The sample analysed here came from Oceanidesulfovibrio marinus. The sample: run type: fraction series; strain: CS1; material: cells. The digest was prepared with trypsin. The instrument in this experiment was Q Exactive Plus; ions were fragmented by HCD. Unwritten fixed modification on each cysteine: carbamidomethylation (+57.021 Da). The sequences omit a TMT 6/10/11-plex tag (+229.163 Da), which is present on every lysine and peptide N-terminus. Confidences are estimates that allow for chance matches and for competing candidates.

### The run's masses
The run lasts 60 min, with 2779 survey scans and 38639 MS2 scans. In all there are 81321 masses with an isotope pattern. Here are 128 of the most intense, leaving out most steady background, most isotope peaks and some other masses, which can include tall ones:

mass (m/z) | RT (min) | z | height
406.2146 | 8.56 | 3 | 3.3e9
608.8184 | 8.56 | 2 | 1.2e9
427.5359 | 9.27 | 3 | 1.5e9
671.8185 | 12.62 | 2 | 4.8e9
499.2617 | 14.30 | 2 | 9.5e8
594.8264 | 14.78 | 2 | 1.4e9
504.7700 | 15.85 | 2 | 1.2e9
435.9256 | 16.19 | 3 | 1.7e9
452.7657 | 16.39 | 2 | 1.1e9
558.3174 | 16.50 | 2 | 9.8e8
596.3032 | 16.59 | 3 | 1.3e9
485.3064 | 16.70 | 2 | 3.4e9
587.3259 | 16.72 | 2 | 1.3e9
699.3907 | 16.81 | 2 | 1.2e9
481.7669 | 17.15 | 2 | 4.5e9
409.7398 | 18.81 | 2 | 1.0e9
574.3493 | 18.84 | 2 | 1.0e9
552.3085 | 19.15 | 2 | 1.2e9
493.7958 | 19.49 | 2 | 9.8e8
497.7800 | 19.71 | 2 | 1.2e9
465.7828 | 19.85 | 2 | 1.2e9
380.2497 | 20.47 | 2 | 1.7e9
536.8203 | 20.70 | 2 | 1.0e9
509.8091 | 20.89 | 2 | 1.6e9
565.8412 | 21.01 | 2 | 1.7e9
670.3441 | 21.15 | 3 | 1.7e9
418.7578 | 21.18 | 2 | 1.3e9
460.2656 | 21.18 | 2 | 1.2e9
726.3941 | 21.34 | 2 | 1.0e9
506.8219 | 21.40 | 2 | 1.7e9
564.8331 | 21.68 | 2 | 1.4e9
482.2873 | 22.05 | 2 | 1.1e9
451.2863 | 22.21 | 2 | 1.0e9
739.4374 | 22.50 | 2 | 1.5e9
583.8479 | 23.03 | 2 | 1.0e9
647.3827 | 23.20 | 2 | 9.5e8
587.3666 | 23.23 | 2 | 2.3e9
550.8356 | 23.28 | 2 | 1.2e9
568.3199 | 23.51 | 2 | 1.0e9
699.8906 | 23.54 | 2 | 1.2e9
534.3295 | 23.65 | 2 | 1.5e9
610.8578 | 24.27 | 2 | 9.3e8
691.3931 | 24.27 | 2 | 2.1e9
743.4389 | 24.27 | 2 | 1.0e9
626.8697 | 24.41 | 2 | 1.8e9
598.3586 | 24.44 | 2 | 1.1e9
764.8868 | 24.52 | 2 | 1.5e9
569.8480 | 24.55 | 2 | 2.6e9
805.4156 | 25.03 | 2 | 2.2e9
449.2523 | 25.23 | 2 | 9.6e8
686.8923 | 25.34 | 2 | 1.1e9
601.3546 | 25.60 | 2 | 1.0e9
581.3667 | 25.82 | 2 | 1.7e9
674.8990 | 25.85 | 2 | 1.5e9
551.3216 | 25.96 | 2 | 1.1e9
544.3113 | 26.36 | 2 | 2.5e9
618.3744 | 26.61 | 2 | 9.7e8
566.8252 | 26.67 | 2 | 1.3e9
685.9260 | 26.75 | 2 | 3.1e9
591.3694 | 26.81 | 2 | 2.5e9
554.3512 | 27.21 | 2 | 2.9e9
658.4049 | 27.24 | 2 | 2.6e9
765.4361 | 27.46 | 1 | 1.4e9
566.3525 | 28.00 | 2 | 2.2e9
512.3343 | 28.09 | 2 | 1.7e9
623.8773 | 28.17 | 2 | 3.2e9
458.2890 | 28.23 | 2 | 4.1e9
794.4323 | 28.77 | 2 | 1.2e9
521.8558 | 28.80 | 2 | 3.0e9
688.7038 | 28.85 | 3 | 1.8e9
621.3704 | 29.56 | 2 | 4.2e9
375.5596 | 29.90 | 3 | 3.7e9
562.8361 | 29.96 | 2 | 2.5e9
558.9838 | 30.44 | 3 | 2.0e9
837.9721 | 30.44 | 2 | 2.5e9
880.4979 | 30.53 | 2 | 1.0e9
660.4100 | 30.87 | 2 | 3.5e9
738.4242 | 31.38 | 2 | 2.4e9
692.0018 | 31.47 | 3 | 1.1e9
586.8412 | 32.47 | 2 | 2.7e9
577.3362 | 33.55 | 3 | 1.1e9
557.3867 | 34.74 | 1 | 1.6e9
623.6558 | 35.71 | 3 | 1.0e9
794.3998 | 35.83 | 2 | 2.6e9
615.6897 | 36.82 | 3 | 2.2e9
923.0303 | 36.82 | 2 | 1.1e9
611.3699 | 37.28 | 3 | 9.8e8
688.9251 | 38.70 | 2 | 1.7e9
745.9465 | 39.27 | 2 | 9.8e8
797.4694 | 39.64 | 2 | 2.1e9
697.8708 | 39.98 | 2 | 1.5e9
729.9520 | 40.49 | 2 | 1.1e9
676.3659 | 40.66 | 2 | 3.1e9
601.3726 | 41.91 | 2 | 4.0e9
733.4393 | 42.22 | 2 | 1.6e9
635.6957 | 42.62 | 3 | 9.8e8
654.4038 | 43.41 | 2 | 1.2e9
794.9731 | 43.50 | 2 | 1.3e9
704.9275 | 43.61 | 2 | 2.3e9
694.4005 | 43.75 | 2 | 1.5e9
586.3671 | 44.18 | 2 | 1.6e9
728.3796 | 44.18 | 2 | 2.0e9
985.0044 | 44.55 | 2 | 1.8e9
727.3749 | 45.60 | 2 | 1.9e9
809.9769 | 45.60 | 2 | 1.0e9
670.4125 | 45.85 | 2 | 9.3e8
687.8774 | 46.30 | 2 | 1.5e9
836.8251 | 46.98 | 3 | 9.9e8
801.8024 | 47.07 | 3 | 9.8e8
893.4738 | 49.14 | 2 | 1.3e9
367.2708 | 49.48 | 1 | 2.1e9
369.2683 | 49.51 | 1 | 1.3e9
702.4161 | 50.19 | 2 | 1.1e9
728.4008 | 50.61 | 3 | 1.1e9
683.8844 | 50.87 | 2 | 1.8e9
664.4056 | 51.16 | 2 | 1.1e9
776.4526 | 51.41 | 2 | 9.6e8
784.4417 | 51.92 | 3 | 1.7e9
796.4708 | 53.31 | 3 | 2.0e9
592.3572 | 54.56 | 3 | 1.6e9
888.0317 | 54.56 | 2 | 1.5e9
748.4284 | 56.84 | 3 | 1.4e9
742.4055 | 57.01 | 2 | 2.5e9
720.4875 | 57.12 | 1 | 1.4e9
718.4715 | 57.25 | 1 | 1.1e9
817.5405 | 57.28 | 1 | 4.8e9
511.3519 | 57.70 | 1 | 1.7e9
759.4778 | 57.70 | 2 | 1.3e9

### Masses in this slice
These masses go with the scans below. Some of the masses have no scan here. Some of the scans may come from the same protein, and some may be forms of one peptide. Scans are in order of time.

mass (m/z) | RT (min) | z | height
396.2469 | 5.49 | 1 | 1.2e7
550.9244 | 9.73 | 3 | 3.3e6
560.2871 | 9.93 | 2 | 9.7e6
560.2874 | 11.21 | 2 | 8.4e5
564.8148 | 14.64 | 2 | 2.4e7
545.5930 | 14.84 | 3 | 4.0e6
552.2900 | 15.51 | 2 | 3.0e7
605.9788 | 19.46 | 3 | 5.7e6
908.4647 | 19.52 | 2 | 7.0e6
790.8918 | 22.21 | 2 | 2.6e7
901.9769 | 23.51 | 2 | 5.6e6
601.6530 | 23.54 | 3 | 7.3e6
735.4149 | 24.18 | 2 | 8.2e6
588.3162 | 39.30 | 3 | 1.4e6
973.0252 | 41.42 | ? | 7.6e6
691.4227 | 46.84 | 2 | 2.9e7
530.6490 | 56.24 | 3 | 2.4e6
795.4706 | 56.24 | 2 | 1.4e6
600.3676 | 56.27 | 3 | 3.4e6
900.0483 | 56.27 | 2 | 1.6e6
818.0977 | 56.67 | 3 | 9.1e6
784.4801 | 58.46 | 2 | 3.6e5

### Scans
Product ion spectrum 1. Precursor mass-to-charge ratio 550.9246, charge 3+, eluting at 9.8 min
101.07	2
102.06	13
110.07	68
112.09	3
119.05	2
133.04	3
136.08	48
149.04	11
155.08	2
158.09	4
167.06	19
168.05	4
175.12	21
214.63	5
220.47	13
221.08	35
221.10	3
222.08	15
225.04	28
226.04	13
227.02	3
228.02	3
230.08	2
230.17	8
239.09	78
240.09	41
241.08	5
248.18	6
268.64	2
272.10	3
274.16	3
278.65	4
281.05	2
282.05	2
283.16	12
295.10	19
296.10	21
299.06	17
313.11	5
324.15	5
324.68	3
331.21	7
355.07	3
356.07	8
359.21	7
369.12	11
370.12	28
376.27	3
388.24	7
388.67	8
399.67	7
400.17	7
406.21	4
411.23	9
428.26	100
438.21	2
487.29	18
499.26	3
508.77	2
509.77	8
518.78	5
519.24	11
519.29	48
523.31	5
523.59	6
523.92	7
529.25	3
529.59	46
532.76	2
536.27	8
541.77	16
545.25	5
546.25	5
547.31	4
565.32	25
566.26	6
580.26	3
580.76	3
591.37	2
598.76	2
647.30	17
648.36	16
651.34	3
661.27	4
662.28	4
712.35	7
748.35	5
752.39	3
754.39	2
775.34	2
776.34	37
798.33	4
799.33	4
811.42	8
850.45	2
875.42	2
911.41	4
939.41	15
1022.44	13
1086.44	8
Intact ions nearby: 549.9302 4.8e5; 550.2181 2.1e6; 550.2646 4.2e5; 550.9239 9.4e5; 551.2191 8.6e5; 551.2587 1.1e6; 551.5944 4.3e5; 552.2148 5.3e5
ID: ECQEYM(ox)HPGVR (0.99)
From: Glycosyltransferase family 4 protein (E8L03_13050, A0ABX6NJA2)
Fragment matches: {"175.12": "y1", "331.21": "y3", "428.26": "y4", "214.63": "y4²⁺", "565.32": "y5", "283.16": "y5²⁺", "712.35": "y6", "875.42": "y7", "438.21": "y7²⁺", "359.21": "b1", "519.24": "b2", "647.30": "b3", "776.34": "b4", "939.41": "b5", "1086.44": "b6", "158.09": "y1-NH3", "411.23": "y4-NH3", "648.36": "y6-CH4SO", "811.42": "y7-CH4SO", "406.21": "y7-CH4SO²⁺", "1022.44": "b6-CH4SO", "748.35": "a4", "911.41": "a5", "529.59": "precursor-CH4SO³⁺", "101.07": "imm(Q)", "102.06": "imm(E)", "110.07": "imm(H)", "112.09": "imm(R-NH3)", "133.04": "imm(C(cam))", "136.08": "imm(Y)", "230.17": "cleaved tag"}

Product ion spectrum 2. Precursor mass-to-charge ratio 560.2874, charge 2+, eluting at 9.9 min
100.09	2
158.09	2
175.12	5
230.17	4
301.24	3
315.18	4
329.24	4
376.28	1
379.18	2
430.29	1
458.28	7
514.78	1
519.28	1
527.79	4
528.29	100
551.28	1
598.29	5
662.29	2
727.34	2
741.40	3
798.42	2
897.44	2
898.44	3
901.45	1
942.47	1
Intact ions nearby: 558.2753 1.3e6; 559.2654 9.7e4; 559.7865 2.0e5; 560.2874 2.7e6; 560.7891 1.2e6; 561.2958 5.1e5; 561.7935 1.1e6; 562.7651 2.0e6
ID: VEPGEGM(ox)R (0.99)
From: Dynamin family protein (E8L03_14545, A0ABX6NHM7)
Fragment matches: {"175.12": "y1", "379.18": "y3", "662.29": "y6", "329.24": "b1", "458.28": "b2", "741.40": "b5", "798.42": "b6", "158.09": "y1-NH3", "315.18": "y3-CH4SO", "598.29": "y6-CH4SO", "727.34": "y7-CH4SO", "301.24": "a1", "430.29": "a2", "528.29": "precursor-CH4SO²⁺", "551.28": "precursor-H2O²⁺", "230.17": "cleaved tag"}

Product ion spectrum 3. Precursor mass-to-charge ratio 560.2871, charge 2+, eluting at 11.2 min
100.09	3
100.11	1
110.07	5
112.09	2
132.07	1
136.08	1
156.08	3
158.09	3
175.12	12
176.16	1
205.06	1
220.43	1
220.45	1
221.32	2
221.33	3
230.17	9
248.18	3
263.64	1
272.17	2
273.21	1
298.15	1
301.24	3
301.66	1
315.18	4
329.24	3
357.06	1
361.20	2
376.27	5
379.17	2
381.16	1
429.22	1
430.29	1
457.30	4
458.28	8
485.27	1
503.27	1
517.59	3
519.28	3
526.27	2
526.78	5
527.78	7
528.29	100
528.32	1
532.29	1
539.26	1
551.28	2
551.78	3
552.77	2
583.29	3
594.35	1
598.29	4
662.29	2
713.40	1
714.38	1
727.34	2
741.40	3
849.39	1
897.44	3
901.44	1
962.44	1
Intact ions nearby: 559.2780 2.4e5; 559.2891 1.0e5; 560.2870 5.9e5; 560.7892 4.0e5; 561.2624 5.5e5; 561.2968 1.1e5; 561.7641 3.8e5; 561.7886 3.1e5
The same precursor as scan 2. The peaks in common include scan 2's b1, b2, b5, y1, y3 and y6.
ID: VEPGEGM(ox)R (0.95)
From: Dynamin family protein (E8L03_14545, A0ABX6NHM7)
Fragment matches: {"175.12": "y1", "379.17": "y3", "662.29": "y6", "329.24": "b1", "458.28": "b2", "741.40": "b5", "158.09": "y1-NH3", "315.18": "y3-CH4SO", "598.29": "y6-CH4SO", "727.34": "y7-CH4SO", "594.35": "b4-H2O", "301.24": "a1", "430.29": "a2", "713.40": "a5", "528.29": "precursor-CH4SO²⁺", "551.28": "precursor-H2O²⁺", "112.09": "imm(R-NH3)", "230.17": "cleaved tag"}

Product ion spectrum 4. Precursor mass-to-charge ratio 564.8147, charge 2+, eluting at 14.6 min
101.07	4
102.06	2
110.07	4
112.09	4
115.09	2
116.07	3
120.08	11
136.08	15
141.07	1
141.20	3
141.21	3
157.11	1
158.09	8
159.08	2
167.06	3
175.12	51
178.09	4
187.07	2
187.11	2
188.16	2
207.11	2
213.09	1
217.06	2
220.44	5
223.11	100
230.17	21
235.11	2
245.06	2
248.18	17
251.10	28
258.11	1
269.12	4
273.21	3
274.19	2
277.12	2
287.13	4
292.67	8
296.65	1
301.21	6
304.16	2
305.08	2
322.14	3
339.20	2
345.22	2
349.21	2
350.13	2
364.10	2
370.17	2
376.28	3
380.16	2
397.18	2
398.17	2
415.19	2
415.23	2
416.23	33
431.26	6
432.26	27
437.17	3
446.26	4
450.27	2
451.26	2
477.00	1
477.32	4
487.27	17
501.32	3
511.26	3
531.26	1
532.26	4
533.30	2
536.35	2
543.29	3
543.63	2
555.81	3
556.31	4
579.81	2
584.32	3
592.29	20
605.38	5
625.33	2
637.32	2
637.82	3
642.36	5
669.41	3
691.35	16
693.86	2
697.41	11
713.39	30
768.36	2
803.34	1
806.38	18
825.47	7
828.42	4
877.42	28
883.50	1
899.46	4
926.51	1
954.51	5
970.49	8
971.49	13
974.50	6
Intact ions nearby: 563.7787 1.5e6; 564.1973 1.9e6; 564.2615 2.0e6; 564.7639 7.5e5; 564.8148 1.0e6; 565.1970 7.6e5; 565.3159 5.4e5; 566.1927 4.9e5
ID: ADAPLQER (0.99)
From: Dynamin family protein (E8L03_14545, A0ABX6NHM7)
Fragment matches: {"175.12": "y1", "304.16": "y2", "642.36": "y5", "713.39": "y6", "828.42": "y7", "301.21": "b1", "416.23": "b2", "487.27": "b3", "584.32": "b4", "697.41": "b5", "825.47": "b6", "954.51": "b7", "157.11": "y1-H2O", "158.09": "y1-NH3", "287.13": "y2-NH3", "415.19": "y3-NH3", "625.33": "y5-NH3", "273.21": "a1", "669.41": "a5", "926.51": "a7", "555.81": "precursor-H2O²⁺", "339.20": "int(PLQ)", "101.07": "imm(Q)", "102.06": "imm(E)", "112.09": "imm(R-NH3)", "230.17": "cleaved tag", "556.31": "precursor-H2O²⁺ isotope"}

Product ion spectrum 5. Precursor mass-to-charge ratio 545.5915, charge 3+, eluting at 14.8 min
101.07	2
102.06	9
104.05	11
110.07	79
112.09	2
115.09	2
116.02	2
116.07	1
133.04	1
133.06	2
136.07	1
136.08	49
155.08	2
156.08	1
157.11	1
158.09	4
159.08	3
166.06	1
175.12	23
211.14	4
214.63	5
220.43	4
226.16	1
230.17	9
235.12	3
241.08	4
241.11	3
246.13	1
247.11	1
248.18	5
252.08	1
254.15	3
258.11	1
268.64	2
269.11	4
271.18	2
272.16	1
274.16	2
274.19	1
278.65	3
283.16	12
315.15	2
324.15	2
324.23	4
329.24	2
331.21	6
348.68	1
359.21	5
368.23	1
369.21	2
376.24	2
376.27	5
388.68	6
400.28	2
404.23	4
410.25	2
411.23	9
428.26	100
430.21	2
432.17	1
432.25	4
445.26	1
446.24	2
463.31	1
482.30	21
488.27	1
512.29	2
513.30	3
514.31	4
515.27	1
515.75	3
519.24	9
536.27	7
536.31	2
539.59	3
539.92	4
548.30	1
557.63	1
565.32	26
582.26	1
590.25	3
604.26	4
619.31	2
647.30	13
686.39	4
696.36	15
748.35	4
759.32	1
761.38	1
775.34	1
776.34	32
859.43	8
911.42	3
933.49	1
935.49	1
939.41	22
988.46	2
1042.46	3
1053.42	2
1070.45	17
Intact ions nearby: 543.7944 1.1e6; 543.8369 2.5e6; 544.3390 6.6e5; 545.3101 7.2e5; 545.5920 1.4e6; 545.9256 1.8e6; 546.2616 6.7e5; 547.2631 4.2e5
Against scan 1, this peptide measures about 16.00 Da lighter. Shared peaks include scan 1's b4, b5, y1, y3, y4, y4²⁺, y5 and y5²⁺. Shifted by that mass, divided by the ion's charge: scan 1's b6 to 1070.45, y6 to 696.36, y7 to 859.43, y7²⁺ to 430.21.
ID: ECQEYMHPGVR (0.99)
From: Glycosyltransferase family 4 protein (E8L03_13050, A0ABX6NJA2)
Fragment matches: {"175.12": "y1", "274.19": "y2", "331.21": "y3", "428.26": "y4", "214.63": "y4²⁺", "565.32": "y5", "283.16": "y5²⁺", "696.36": "y6", "348.68": "y6²⁺", "859.43": "y7", "430.21": "y7²⁺", "988.46": "y8", "359.21": "b1", "519.24": "b2", "647.30": "b3", "776.34": "b4", "939.41": "b5", "1070.45": "b6", "604.26": "b7²⁺", "157.11": "y1-H2O", "158.09": "y1-NH3", "410.25": "y4-H2O", "411.23": "y4-NH3", "759.32": "b4-NH3", "1053.42": "b6-NH3", "619.31": "a3", "748.35": "a4", "911.42": "a5", "1042.46": "a6", "539.59": "precursor-H2O³⁺", "539.92": "precursor-NH3³⁺", "155.08": "int(PG)", "235.12": "int(HP)", "241.11": "int(MH-CO)", "254.15": "int(PGV)", "258.11": "int(QE)", "269.11": "int(MH)", "432.17": "int(YMH)", "101.07": "imm(Q)", "102.06": "imm(E)", "104.05": "imm(M)", "110.07": "imm(H)", "112.09": "imm(R-NH3)", "133.04": "imm(C(cam))", "136.08": "imm(Y)", "230.17": "cleaved tag"}

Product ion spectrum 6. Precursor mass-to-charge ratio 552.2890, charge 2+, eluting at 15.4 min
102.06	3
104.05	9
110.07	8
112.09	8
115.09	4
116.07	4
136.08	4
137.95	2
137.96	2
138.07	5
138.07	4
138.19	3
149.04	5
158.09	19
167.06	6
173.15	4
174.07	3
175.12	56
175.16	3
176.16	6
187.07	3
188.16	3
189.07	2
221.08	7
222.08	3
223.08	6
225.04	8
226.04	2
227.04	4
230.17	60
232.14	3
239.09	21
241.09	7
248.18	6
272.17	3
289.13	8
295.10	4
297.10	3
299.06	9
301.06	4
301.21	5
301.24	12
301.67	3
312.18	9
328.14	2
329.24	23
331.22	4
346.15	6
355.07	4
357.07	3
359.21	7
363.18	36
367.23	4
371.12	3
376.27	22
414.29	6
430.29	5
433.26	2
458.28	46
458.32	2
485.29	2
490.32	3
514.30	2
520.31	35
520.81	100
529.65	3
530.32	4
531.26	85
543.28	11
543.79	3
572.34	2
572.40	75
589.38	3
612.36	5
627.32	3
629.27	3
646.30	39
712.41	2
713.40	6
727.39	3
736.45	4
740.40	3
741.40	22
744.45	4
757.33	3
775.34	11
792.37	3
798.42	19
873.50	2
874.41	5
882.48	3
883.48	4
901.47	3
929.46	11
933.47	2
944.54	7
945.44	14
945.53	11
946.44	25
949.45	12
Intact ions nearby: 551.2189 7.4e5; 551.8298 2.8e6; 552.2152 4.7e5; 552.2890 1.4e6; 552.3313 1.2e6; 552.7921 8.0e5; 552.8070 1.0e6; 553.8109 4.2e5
Relative to scan 3, the neutral mass is about 16.00 Da lighter. Recurring here: scan 3's b1, b2, b5 and y1. Shifted by that mass: scan 3's y3 to 363.18, y6 to 646.30.
ID: VEPGEGMR (0.99)
From: Dynamin family protein (E8L03_14545, A0ABX6NHM7)
Fragment matches: {"175.12": "y1", "363.18": "y3", "646.30": "y6", "775.34": "y7", "329.24": "b1", "458.28": "b2", "612.36": "b4", "741.40": "b5", "798.42": "b6", "929.46": "b7", "158.09": "y1-NH3", "289.13": "y2-NH3", "346.15": "y3-NH3", "629.27": "y6-NH3", "757.33": "y7-H2O", "301.24": "a1", "430.29": "a2", "713.40": "a5", "901.47": "a7", "543.28": "precursor-H2O²⁺", "102.06": "imm(E)", "104.05": "imm(M)", "112.09": "imm(R-NH3)", "230.17": "cleaved tag"}

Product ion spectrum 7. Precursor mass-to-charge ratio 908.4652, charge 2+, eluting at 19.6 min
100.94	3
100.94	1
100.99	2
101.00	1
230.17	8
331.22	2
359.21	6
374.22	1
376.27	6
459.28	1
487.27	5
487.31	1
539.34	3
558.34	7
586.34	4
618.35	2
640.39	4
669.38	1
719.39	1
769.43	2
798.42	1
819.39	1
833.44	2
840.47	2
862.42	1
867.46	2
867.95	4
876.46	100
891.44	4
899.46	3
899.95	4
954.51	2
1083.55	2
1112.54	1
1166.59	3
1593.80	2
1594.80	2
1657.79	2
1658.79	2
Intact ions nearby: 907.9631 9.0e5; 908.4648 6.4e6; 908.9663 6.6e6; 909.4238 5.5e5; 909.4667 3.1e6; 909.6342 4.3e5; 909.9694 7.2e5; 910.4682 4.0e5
ID: EQVM(ox)ENAETYK (0.99)
From: Tyrosine--tRNA ligase (tyrS, A0A6P1ZFN9)
Fragment matches: {"376.27": "y1", "539.34": "y2", "640.39": "y3", "769.43": "y4", "840.47": "y5", "954.51": "y6", "1083.55": "y7", "359.21": "b1", "487.27": "b2", "586.34": "b3", "862.42": "b5", "1166.59": "y8-CH4SO", "669.38": "b4-CH4SO", "798.42": "b5-CH4SO", "1112.54": "b8-CH4SO", "331.22": "a1", "459.28": "a2", "558.34": "a3", "876.46": "precursor-CH4SO²⁺", "899.46": "precursor-H2O²⁺", "899.95": "precursor-NH3²⁺", "230.17": "cleaved tag"}

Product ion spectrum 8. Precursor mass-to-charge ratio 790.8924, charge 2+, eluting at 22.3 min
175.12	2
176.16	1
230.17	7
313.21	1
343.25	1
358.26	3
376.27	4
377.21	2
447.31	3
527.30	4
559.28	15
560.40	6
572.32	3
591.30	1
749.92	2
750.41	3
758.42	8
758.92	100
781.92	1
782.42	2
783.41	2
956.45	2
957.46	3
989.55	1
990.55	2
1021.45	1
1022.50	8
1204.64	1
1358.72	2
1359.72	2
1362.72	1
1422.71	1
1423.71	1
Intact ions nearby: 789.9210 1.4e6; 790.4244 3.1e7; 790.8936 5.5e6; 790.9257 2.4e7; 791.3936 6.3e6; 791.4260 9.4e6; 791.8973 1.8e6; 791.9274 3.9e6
ID: LNDTYADPTGER (0.75) / something unlisted (0.25)
From: Dynamin family protein (E8L03_14545, A0ABX6NHM7), if the peptide is right
Fragment matches: {"175.12": "y1", "559.28": "y5", "343.25": "b1", "572.32": "b3", "1022.50": "b7", "230.17": "cleaved tag"}

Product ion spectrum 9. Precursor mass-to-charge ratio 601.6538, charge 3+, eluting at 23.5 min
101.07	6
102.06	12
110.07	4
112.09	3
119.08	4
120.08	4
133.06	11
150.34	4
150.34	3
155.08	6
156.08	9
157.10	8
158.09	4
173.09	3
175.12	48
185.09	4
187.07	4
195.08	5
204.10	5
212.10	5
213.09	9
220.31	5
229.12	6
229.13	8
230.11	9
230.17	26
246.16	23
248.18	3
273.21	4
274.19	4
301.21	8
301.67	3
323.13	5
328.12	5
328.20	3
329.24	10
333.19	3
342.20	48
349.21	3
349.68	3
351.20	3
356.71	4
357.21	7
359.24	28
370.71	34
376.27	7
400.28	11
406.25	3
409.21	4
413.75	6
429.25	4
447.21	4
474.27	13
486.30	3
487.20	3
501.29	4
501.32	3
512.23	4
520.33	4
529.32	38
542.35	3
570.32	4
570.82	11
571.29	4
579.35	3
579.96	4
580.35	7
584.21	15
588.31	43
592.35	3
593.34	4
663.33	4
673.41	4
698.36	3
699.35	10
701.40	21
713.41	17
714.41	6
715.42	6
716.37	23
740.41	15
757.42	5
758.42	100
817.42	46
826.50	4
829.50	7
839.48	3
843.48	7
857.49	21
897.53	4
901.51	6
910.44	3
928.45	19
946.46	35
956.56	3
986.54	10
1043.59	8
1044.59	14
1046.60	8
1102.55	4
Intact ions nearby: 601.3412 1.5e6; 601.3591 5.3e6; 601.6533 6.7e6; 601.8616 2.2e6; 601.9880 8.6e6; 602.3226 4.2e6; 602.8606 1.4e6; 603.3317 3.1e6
ID: VAEATGVETQNDLAR (0.99)
From: Transcriptional regulator (DQK91_16020, A0A6P1ZCQ5)
Fragment matches: {"175.12": "y1", "246.16": "y2", "359.24": "y3", "474.27": "y4", "588.31": "y5", "716.37": "y6", "817.42": "y7", "409.21": "y7²⁺", "946.46": "y8", "1102.55": "y10", "329.24": "b1", "400.28": "b2", "529.32": "b3", "701.40": "b5", "758.42": "b6", "857.49": "b7", "986.54": "b8", "158.09": "y1-NH3", "229.13": "y2-NH3", "571.29": "y5-NH3", "698.36": "y6-H2O", "699.35": "y6-NH3", "349.68": "y6-H2O²⁺", "928.45": "y8-H2O", "740.41": "b6-H2O", "839.48": "b7-H2O", "501.32": "a3", "673.41": "a5", "829.50": "a7", "155.08": "int(AT-H2O)", "157.10": "int(GV)", "173.09": "int(AT)", "212.10": "int(TQ-H2O)", "229.12": "int(VE)", "230.11": "int(TQ)", "101.07": "imm(Q)", "102.06": "imm(E)", "112.09": "imm(R-NH3)", "230.17": "cleaved tag"}

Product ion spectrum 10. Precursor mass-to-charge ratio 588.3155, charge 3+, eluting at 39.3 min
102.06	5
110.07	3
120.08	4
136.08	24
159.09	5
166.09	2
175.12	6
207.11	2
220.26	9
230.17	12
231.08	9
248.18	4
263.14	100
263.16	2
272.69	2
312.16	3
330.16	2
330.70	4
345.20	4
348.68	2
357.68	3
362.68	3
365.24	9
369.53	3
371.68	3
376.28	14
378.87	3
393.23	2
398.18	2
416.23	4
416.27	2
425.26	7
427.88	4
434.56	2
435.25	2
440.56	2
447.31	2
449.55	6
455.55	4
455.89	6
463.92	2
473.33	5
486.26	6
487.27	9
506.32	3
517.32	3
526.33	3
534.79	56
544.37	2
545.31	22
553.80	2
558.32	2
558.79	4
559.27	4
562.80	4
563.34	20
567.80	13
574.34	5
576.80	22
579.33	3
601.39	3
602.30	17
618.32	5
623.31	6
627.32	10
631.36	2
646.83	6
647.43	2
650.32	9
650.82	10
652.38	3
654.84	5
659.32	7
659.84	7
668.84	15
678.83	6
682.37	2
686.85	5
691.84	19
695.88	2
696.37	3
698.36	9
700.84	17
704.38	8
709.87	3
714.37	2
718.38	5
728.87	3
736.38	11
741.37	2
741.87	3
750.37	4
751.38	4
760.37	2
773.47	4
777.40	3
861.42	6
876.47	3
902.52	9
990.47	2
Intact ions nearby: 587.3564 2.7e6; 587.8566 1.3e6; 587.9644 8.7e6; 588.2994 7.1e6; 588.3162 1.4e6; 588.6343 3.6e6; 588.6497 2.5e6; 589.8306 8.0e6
ID: YIGPLEYASDLHR (0.99)
From: Glycosyltransferase family 4 protein (E8L03_13050, A0ABX6NJA2)
Fragment matches: {"175.12": "y1", "425.26": "y3", "627.32": "y5", "698.36": "y6", "861.42": "y7", "990.47": "y8", "393.23": "b1", "506.32": "b2", "563.34": "b3", "773.47": "b5", "902.52": "b6", "365.24": "a1", "102.06": "imm(E)", "110.07": "imm(H)", "136.08": "imm(Y)", "230.17": "cleaved tag"}

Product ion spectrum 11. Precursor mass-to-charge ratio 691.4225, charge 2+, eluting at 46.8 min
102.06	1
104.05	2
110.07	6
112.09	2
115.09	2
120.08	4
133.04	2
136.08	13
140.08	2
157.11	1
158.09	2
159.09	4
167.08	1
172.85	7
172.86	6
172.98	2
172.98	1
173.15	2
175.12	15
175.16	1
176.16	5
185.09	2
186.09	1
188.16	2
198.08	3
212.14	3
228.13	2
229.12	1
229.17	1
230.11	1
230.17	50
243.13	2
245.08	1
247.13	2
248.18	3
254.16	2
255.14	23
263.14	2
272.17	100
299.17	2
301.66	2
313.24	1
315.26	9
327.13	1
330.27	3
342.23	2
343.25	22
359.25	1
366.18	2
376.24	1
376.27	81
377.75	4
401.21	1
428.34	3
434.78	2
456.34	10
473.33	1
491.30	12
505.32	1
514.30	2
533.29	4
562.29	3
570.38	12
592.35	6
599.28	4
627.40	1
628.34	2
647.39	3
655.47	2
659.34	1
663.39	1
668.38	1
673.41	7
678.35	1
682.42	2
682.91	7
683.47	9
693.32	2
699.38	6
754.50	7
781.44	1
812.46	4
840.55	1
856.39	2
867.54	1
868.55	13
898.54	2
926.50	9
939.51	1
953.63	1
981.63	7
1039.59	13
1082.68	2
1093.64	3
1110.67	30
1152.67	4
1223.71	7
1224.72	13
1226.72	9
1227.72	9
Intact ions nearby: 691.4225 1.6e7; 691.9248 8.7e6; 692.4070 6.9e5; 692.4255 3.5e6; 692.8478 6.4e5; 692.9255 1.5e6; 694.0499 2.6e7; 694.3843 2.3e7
ID: LLNIANIEPR (0.99)
From: Glycosyltransferase family 4 protein (E8L03_13050, A0ABX6NJA2)
Fragment matches: {"175.12": "y1", "272.17": "y2", "401.21": "y3", "514.30": "y4", "628.34": "y5", "699.38": "y6", "812.46": "y7", "926.50": "y8", "1039.59": "y9", "343.25": "b1", "456.34": "b2", "570.38": "b3", "683.47": "b4", "754.50": "b5", "868.55": "b6", "981.63": "b7", "1110.67": "b8", "157.11": "y1-H2O", "158.09": "y1-NH3", "254.16": "y2-H2O", "255.14": "y2-NH3", "1093.64": "b8-NH3", "315.26": "a1", "428.34": "a2", "655.47": "a4", "840.55": "a6", "953.63": "a7", "1082.68": "a8", "682.42": "precursor-H2O²⁺", "682.91": "precursor-NH3²⁺", "186.09": "int(AN)", "228.13": "int(LN)", "243.13": "int(IE)", "299.17": "int(NIA)", "102.06": "imm(E)", "112.09": "imm(R-NH3)", "230.17": "cleaved tag"}

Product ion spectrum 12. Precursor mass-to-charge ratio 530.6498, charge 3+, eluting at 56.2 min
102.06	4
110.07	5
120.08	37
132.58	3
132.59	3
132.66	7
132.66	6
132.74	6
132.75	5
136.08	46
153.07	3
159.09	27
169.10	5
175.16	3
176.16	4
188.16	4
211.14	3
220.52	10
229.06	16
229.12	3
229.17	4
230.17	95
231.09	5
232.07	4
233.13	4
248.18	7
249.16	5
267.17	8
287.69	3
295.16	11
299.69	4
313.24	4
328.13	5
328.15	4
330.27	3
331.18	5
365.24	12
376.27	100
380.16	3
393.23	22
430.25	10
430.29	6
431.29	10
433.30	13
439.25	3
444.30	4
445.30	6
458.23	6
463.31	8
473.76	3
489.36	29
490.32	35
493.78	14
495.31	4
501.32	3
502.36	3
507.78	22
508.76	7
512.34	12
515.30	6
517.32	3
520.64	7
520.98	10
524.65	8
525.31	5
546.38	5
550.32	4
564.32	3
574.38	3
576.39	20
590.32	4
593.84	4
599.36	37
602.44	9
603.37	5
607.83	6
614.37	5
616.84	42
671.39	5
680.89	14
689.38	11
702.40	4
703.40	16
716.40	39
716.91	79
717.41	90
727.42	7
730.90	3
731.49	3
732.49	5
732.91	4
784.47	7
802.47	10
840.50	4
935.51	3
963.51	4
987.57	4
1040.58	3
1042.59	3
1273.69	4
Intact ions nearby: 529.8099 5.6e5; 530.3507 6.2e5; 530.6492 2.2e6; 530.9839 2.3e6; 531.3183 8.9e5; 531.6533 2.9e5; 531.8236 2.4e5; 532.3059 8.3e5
ID: YPLLFELSK plus a sodium ion in place of a proton (+21.982 Da), site not determined (0.90)
From: Hydrogenase accessory protein HypB (hypB, A0A6P1ZDI0)
Fragment matches: {"376.27": "y1", "463.31": "y2", "576.39": "y3", "727.42": "y4", "987.57": "y6", "599.36": "y8²⁺", "393.23": "b1", "603.37": "b3", "445.30": "y2-H2O", "365.24": "a1", "524.65": "precursor-H2O³⁺", "120.08": "imm(F)", "136.08": "imm(Y)", "230.17": "cleaved tag"}

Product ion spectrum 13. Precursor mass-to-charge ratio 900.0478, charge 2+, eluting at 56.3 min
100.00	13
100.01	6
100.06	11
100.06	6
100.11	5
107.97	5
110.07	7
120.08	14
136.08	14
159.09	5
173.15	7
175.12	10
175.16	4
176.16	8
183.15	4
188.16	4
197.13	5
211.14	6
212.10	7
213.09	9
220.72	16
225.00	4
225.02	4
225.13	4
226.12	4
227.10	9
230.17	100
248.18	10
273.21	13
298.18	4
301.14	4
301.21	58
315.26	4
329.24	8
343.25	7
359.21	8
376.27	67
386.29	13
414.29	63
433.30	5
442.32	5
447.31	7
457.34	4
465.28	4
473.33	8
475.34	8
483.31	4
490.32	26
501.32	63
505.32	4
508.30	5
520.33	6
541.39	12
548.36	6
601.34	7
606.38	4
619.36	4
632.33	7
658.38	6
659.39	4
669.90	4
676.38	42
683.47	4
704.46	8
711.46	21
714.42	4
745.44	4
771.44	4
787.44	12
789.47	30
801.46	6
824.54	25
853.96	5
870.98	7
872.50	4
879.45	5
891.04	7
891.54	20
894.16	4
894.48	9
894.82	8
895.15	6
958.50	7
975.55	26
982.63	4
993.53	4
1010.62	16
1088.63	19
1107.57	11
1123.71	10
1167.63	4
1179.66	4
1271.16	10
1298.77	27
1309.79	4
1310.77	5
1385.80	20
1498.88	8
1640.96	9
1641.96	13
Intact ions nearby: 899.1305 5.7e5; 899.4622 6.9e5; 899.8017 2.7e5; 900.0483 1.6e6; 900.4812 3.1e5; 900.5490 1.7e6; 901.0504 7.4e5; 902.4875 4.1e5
ID: AISPILWLGENK (0.99)
From: Glycosyltransferase family 4 protein (E8L03_13050, A0ABX6NJA2)
Fragment matches: {"376.27": "y1", "490.32": "y2", "619.36": "y3", "676.38": "y4", "789.47": "y5", "975.55": "y6", "1088.63": "y7", "1298.77": "y9", "1385.80": "y10", "1498.88": "y11", "301.21": "b1", "414.29": "b2", "501.32": "b3", "711.46": "b5", "824.54": "b6", "1010.62": "b7", "1123.71": "b8", "658.38": "y4-H2O", "483.31": "b3-H2O", "273.21": "a1", "386.29": "a2", "473.33": "a3", "683.47": "a5", "982.63": "a7", "891.04": "precursor-H2O²⁺", "183.15": "int(PI-CO)", "211.14": "int(PI)", "298.18": "int(ISP)", "159.09": "imm(W)", "230.17": "cleaved tag"}

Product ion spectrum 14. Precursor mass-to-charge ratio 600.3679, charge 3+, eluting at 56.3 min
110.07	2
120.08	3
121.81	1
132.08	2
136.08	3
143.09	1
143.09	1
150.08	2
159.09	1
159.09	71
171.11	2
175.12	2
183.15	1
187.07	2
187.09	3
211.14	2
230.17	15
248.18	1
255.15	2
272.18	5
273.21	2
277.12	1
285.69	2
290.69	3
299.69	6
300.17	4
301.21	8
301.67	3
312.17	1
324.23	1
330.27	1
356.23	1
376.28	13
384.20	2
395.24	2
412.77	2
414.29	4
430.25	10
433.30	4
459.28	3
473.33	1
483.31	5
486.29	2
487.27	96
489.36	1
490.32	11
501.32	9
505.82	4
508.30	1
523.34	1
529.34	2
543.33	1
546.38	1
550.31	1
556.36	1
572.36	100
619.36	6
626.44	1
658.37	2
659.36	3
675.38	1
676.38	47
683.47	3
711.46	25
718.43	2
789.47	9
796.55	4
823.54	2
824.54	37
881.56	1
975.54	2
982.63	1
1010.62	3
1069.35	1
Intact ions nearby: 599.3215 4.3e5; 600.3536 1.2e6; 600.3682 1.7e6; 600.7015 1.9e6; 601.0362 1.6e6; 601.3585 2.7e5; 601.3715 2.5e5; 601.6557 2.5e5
The same neutral mass as scan 13, at another charge and at about the same time. Shared peaks include scan 13's b6, b7, y1, y2, y3, y4, y5 and y6.
ID: AISPILWLGENK (0.99)
From: Glycosyltransferase family 4 protein (E8L03_13050, A0ABX6NJA2)
Fragment matches: {"376.28": "y1", "490.32": "y2", "619.36": "y3", "676.38": "y4", "789.47": "y5", "395.24": "y5²⁺", "975.54": "y6", "301.21": "b1", "414.29": "b2", "501.32": "b3", "711.46": "b5", "824.54": "b6", "1010.62": "b7", "301.67": "y3-NH3²⁺", "658.37": "y4-H2O", "659.36": "y4-NH3", "483.31": "b3-H2O", "273.21": "a1", "473.33": "a3", "683.47": "a5", "796.55": "a6", "982.63": "a7", "171.11": "int(LG)", "183.15": "int(PI-CO)", "187.07": "int(GE)", "211.14": "int(PI)", "272.18": "int(LW-CO)", "300.17": "int(LW)", "324.23": "int(PIL)", "159.09": "imm(W)", "230.17": "cleaved tag"}

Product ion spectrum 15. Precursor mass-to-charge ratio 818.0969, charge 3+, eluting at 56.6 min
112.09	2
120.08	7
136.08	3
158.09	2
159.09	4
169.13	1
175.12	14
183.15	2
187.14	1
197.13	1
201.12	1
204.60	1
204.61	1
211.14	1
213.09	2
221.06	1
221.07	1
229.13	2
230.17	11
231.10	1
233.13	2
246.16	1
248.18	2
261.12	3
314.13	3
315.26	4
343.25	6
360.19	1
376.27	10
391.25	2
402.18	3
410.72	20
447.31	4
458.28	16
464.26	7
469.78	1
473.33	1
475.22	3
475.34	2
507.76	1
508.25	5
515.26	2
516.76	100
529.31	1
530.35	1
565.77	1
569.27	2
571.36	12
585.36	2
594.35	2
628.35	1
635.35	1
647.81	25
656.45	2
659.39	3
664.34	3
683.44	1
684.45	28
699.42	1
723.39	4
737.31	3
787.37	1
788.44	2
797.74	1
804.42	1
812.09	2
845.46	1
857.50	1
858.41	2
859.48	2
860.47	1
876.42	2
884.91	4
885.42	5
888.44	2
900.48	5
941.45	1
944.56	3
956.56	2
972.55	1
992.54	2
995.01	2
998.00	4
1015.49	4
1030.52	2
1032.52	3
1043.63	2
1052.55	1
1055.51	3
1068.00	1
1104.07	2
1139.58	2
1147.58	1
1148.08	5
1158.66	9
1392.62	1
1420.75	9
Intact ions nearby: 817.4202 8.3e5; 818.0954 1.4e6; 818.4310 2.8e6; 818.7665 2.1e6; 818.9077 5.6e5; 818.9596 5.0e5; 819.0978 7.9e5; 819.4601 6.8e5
ID: IDLLPYVDFDPDRAEAFAR (0.99)
From: Hydrogenase accessory protein HypB (hypB, A0A6P1ZDI0)
Fragment matches: {"175.12": "y1", "246.16": "y2", "464.26": "y4", "664.34": "y6", "410.72": "y7²⁺", "1032.52": "y9", "516.76": "y9²⁺", "647.81": "y11²⁺", "884.91": "y15²⁺", "941.45": "y16²⁺", "998.00": "y17²⁺", "1055.51": "y18²⁺", "343.25": "b1", "458.28": "b2", "571.36": "b3", "684.45": "b4", "944.56": "b6", "1043.63": "b7", "1158.66": "b8", "1420.75": "b10", "995.01": "b15²⁺", "1030.52": "b16²⁺", "1104.07": "b17²⁺", "1139.58": "b18²⁺", "158.09": "y1-NH3", "229.13": "y2-NH3", "1015.49": "y9-NH3", "507.76": "y9-H2O²⁺", "508.25": "y9-NH3²⁺", "565.77": "y10-NH3²⁺", "1392.62": "y12-NH3", "315.26": "a1", "656.45": "a4", "812.09": "precursor-H2O³⁺", "183.15": "int(LP-CO)", "211.14": "int(LP)", "213.09": "int(DP)", "233.13": "int(PY-CO)", "261.12": "int(PY)", "360.19": "int(PYV)", "475.22": "int(PYVD)", "569.27": "int(PDRAE)", "737.31": "int(PYVDFD)", "112.09": "imm(R-NH3)", "120.08": "imm(F)", "136.08": "imm(Y)", "230.17": "cleaved tag", "885.42": "y15²⁺ isotope"}

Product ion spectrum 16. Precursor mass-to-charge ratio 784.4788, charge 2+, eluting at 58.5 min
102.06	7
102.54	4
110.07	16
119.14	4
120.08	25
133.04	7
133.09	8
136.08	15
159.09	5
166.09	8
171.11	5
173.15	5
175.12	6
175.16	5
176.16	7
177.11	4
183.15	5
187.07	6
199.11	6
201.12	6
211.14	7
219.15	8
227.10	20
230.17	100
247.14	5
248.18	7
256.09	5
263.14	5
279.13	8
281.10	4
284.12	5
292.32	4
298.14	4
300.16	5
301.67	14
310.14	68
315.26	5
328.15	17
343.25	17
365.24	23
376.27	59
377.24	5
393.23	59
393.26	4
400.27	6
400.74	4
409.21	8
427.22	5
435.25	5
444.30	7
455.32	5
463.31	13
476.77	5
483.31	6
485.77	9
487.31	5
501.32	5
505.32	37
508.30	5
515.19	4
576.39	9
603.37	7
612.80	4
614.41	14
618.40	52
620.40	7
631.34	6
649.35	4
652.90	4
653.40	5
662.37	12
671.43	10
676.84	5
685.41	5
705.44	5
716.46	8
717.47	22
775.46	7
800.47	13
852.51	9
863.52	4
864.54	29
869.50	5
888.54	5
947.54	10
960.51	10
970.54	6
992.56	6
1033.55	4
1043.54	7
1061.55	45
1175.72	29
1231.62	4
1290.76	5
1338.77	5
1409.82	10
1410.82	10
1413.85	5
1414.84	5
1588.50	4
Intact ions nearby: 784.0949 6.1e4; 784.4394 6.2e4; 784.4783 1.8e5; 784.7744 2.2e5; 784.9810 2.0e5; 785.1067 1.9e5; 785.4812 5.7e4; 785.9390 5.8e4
Against scan 12, this peptide measures about 21.98 Da lighter. The peaks in common include that scan's b1, b3, y1, y2 and y3. Shifted by that mass: that scan's y4 to 705.44.
ID: YPLLFELSK (0.99)
From: Hydrogenase accessory protein HypB (hypB, A0A6P1ZDI0)
Fragment matches: {"376.27": "y1", "463.31": "y2", "576.39": "y3", "705.44": "y4", "852.51": "y5", "1175.72": "y8", "393.23": "b1", "603.37": "b3", "716.46": "b4", "863.52": "b5", "992.56": "b6", "365.24": "a1", "775.46": "precursor-H2O²⁺", "102.06": "imm(E)", "120.08": "imm(F)", "136.08": "imm(Y)", "230.17": "cleaved tag"}
Probably co-isolated: AVTLGECTPETVFVLEK, 3+, precursor 784.44. Ions: b2 400.27, b3 501.32, y2 505.32, b4 614.41, y3 618.40, b5 671.43, y4 717.47, b6 800.47, y5 864.54, b7 960.51, b8 1061.55

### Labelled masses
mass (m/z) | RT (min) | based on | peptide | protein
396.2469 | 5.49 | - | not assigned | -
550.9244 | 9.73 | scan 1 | ECQEYM(ox)HPGVR | Glycosyltransferase family 4 protein (A0ABX6NJA2)
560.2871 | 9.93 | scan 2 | VEPGEGM(ox)R | Dynamin family protein (A0ABX6NHM7)
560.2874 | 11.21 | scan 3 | VEPGEGM(ox)R | Dynamin family protein (A0ABX6NHM7)
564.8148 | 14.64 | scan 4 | ADAPLQER | Dynamin family protein (A0ABX6NHM7)
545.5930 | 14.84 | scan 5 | ECQEYMHPGVR | Glycosyltransferase family 4 protein (A0ABX6NJA2)
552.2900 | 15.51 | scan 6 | VEPGEGMR | Dynamin family protein (A0ABX6NHM7)
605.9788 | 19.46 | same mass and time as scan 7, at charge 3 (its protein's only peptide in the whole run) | EQVM(ox)ENAETYK | tyrS (rests on one peptide)
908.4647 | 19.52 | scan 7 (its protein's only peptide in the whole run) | EQVM(ox)ENAETYK | tyrS (rests on one peptide)
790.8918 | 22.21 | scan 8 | LNDTYADPTGER (uncertain) | Dynamin family protein (A0ABX6NHM7), if the peptide is right
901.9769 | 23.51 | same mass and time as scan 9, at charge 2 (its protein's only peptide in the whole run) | VAEATGVETQNDLAR | Transcriptional regulator (A0A6P1ZCQ5) (rests on one peptide)
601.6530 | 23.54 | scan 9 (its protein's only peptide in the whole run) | VAEATGVETQNDLAR | Transcriptional regulator (A0A6P1ZCQ5) (rests on one peptide)
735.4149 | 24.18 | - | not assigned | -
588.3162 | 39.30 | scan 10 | YIGPLEYASDLHR | Glycosyltransferase family 4 protein (A0ABX6NJA2)
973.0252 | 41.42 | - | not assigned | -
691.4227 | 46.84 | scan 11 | LLNIANIEPR | Glycosyltransferase family 4 protein (A0ABX6NJA2)
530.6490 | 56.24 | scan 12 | YPLLFELSK with a sodium ion in place of a proton (+21.982 Da); the site is not settled | hypB
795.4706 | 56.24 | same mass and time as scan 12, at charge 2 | YPLLFELSK and a sodium ion in place of a proton (+21.982 Da), position not fixed by the fragments | hypB
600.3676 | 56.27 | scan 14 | AISPILWLGENK | Glycosyltransferase family 4 protein (A0ABX6NJA2)
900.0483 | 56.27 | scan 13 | AISPILWLGENK | Glycosyltransferase family 4 protein (A0ABX6NJA2)
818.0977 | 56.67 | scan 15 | IDLLPYVDFDPDRAEAFAR | hypB
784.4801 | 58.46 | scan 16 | YPLLFELSK | hypB

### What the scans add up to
- Scans 1, 5, 10, 11, 13 and 14: 4 peptides of Glycosyltransferase family 4 protein (E8L03_13050, A0ABX6NJA2). These scans cover residues 76-87, 158-167 and 198-221 of its 321 residues.
- Scans 2, 3, 4 and 6: 2 peptides of Dynamin family protein (E8L03_14545, A0ABX6NHM7). These scans cover residues 19-26 and 155-162 of its 517 residues. Scan 8 may belong here too.
- Scans 12, 15 and 16: 2 peptides of Hydrogenase accessory protein HypB (hypB, A0A6P1ZDI0). These scans cover residues 150-158 and 165-183 of its 221 residues.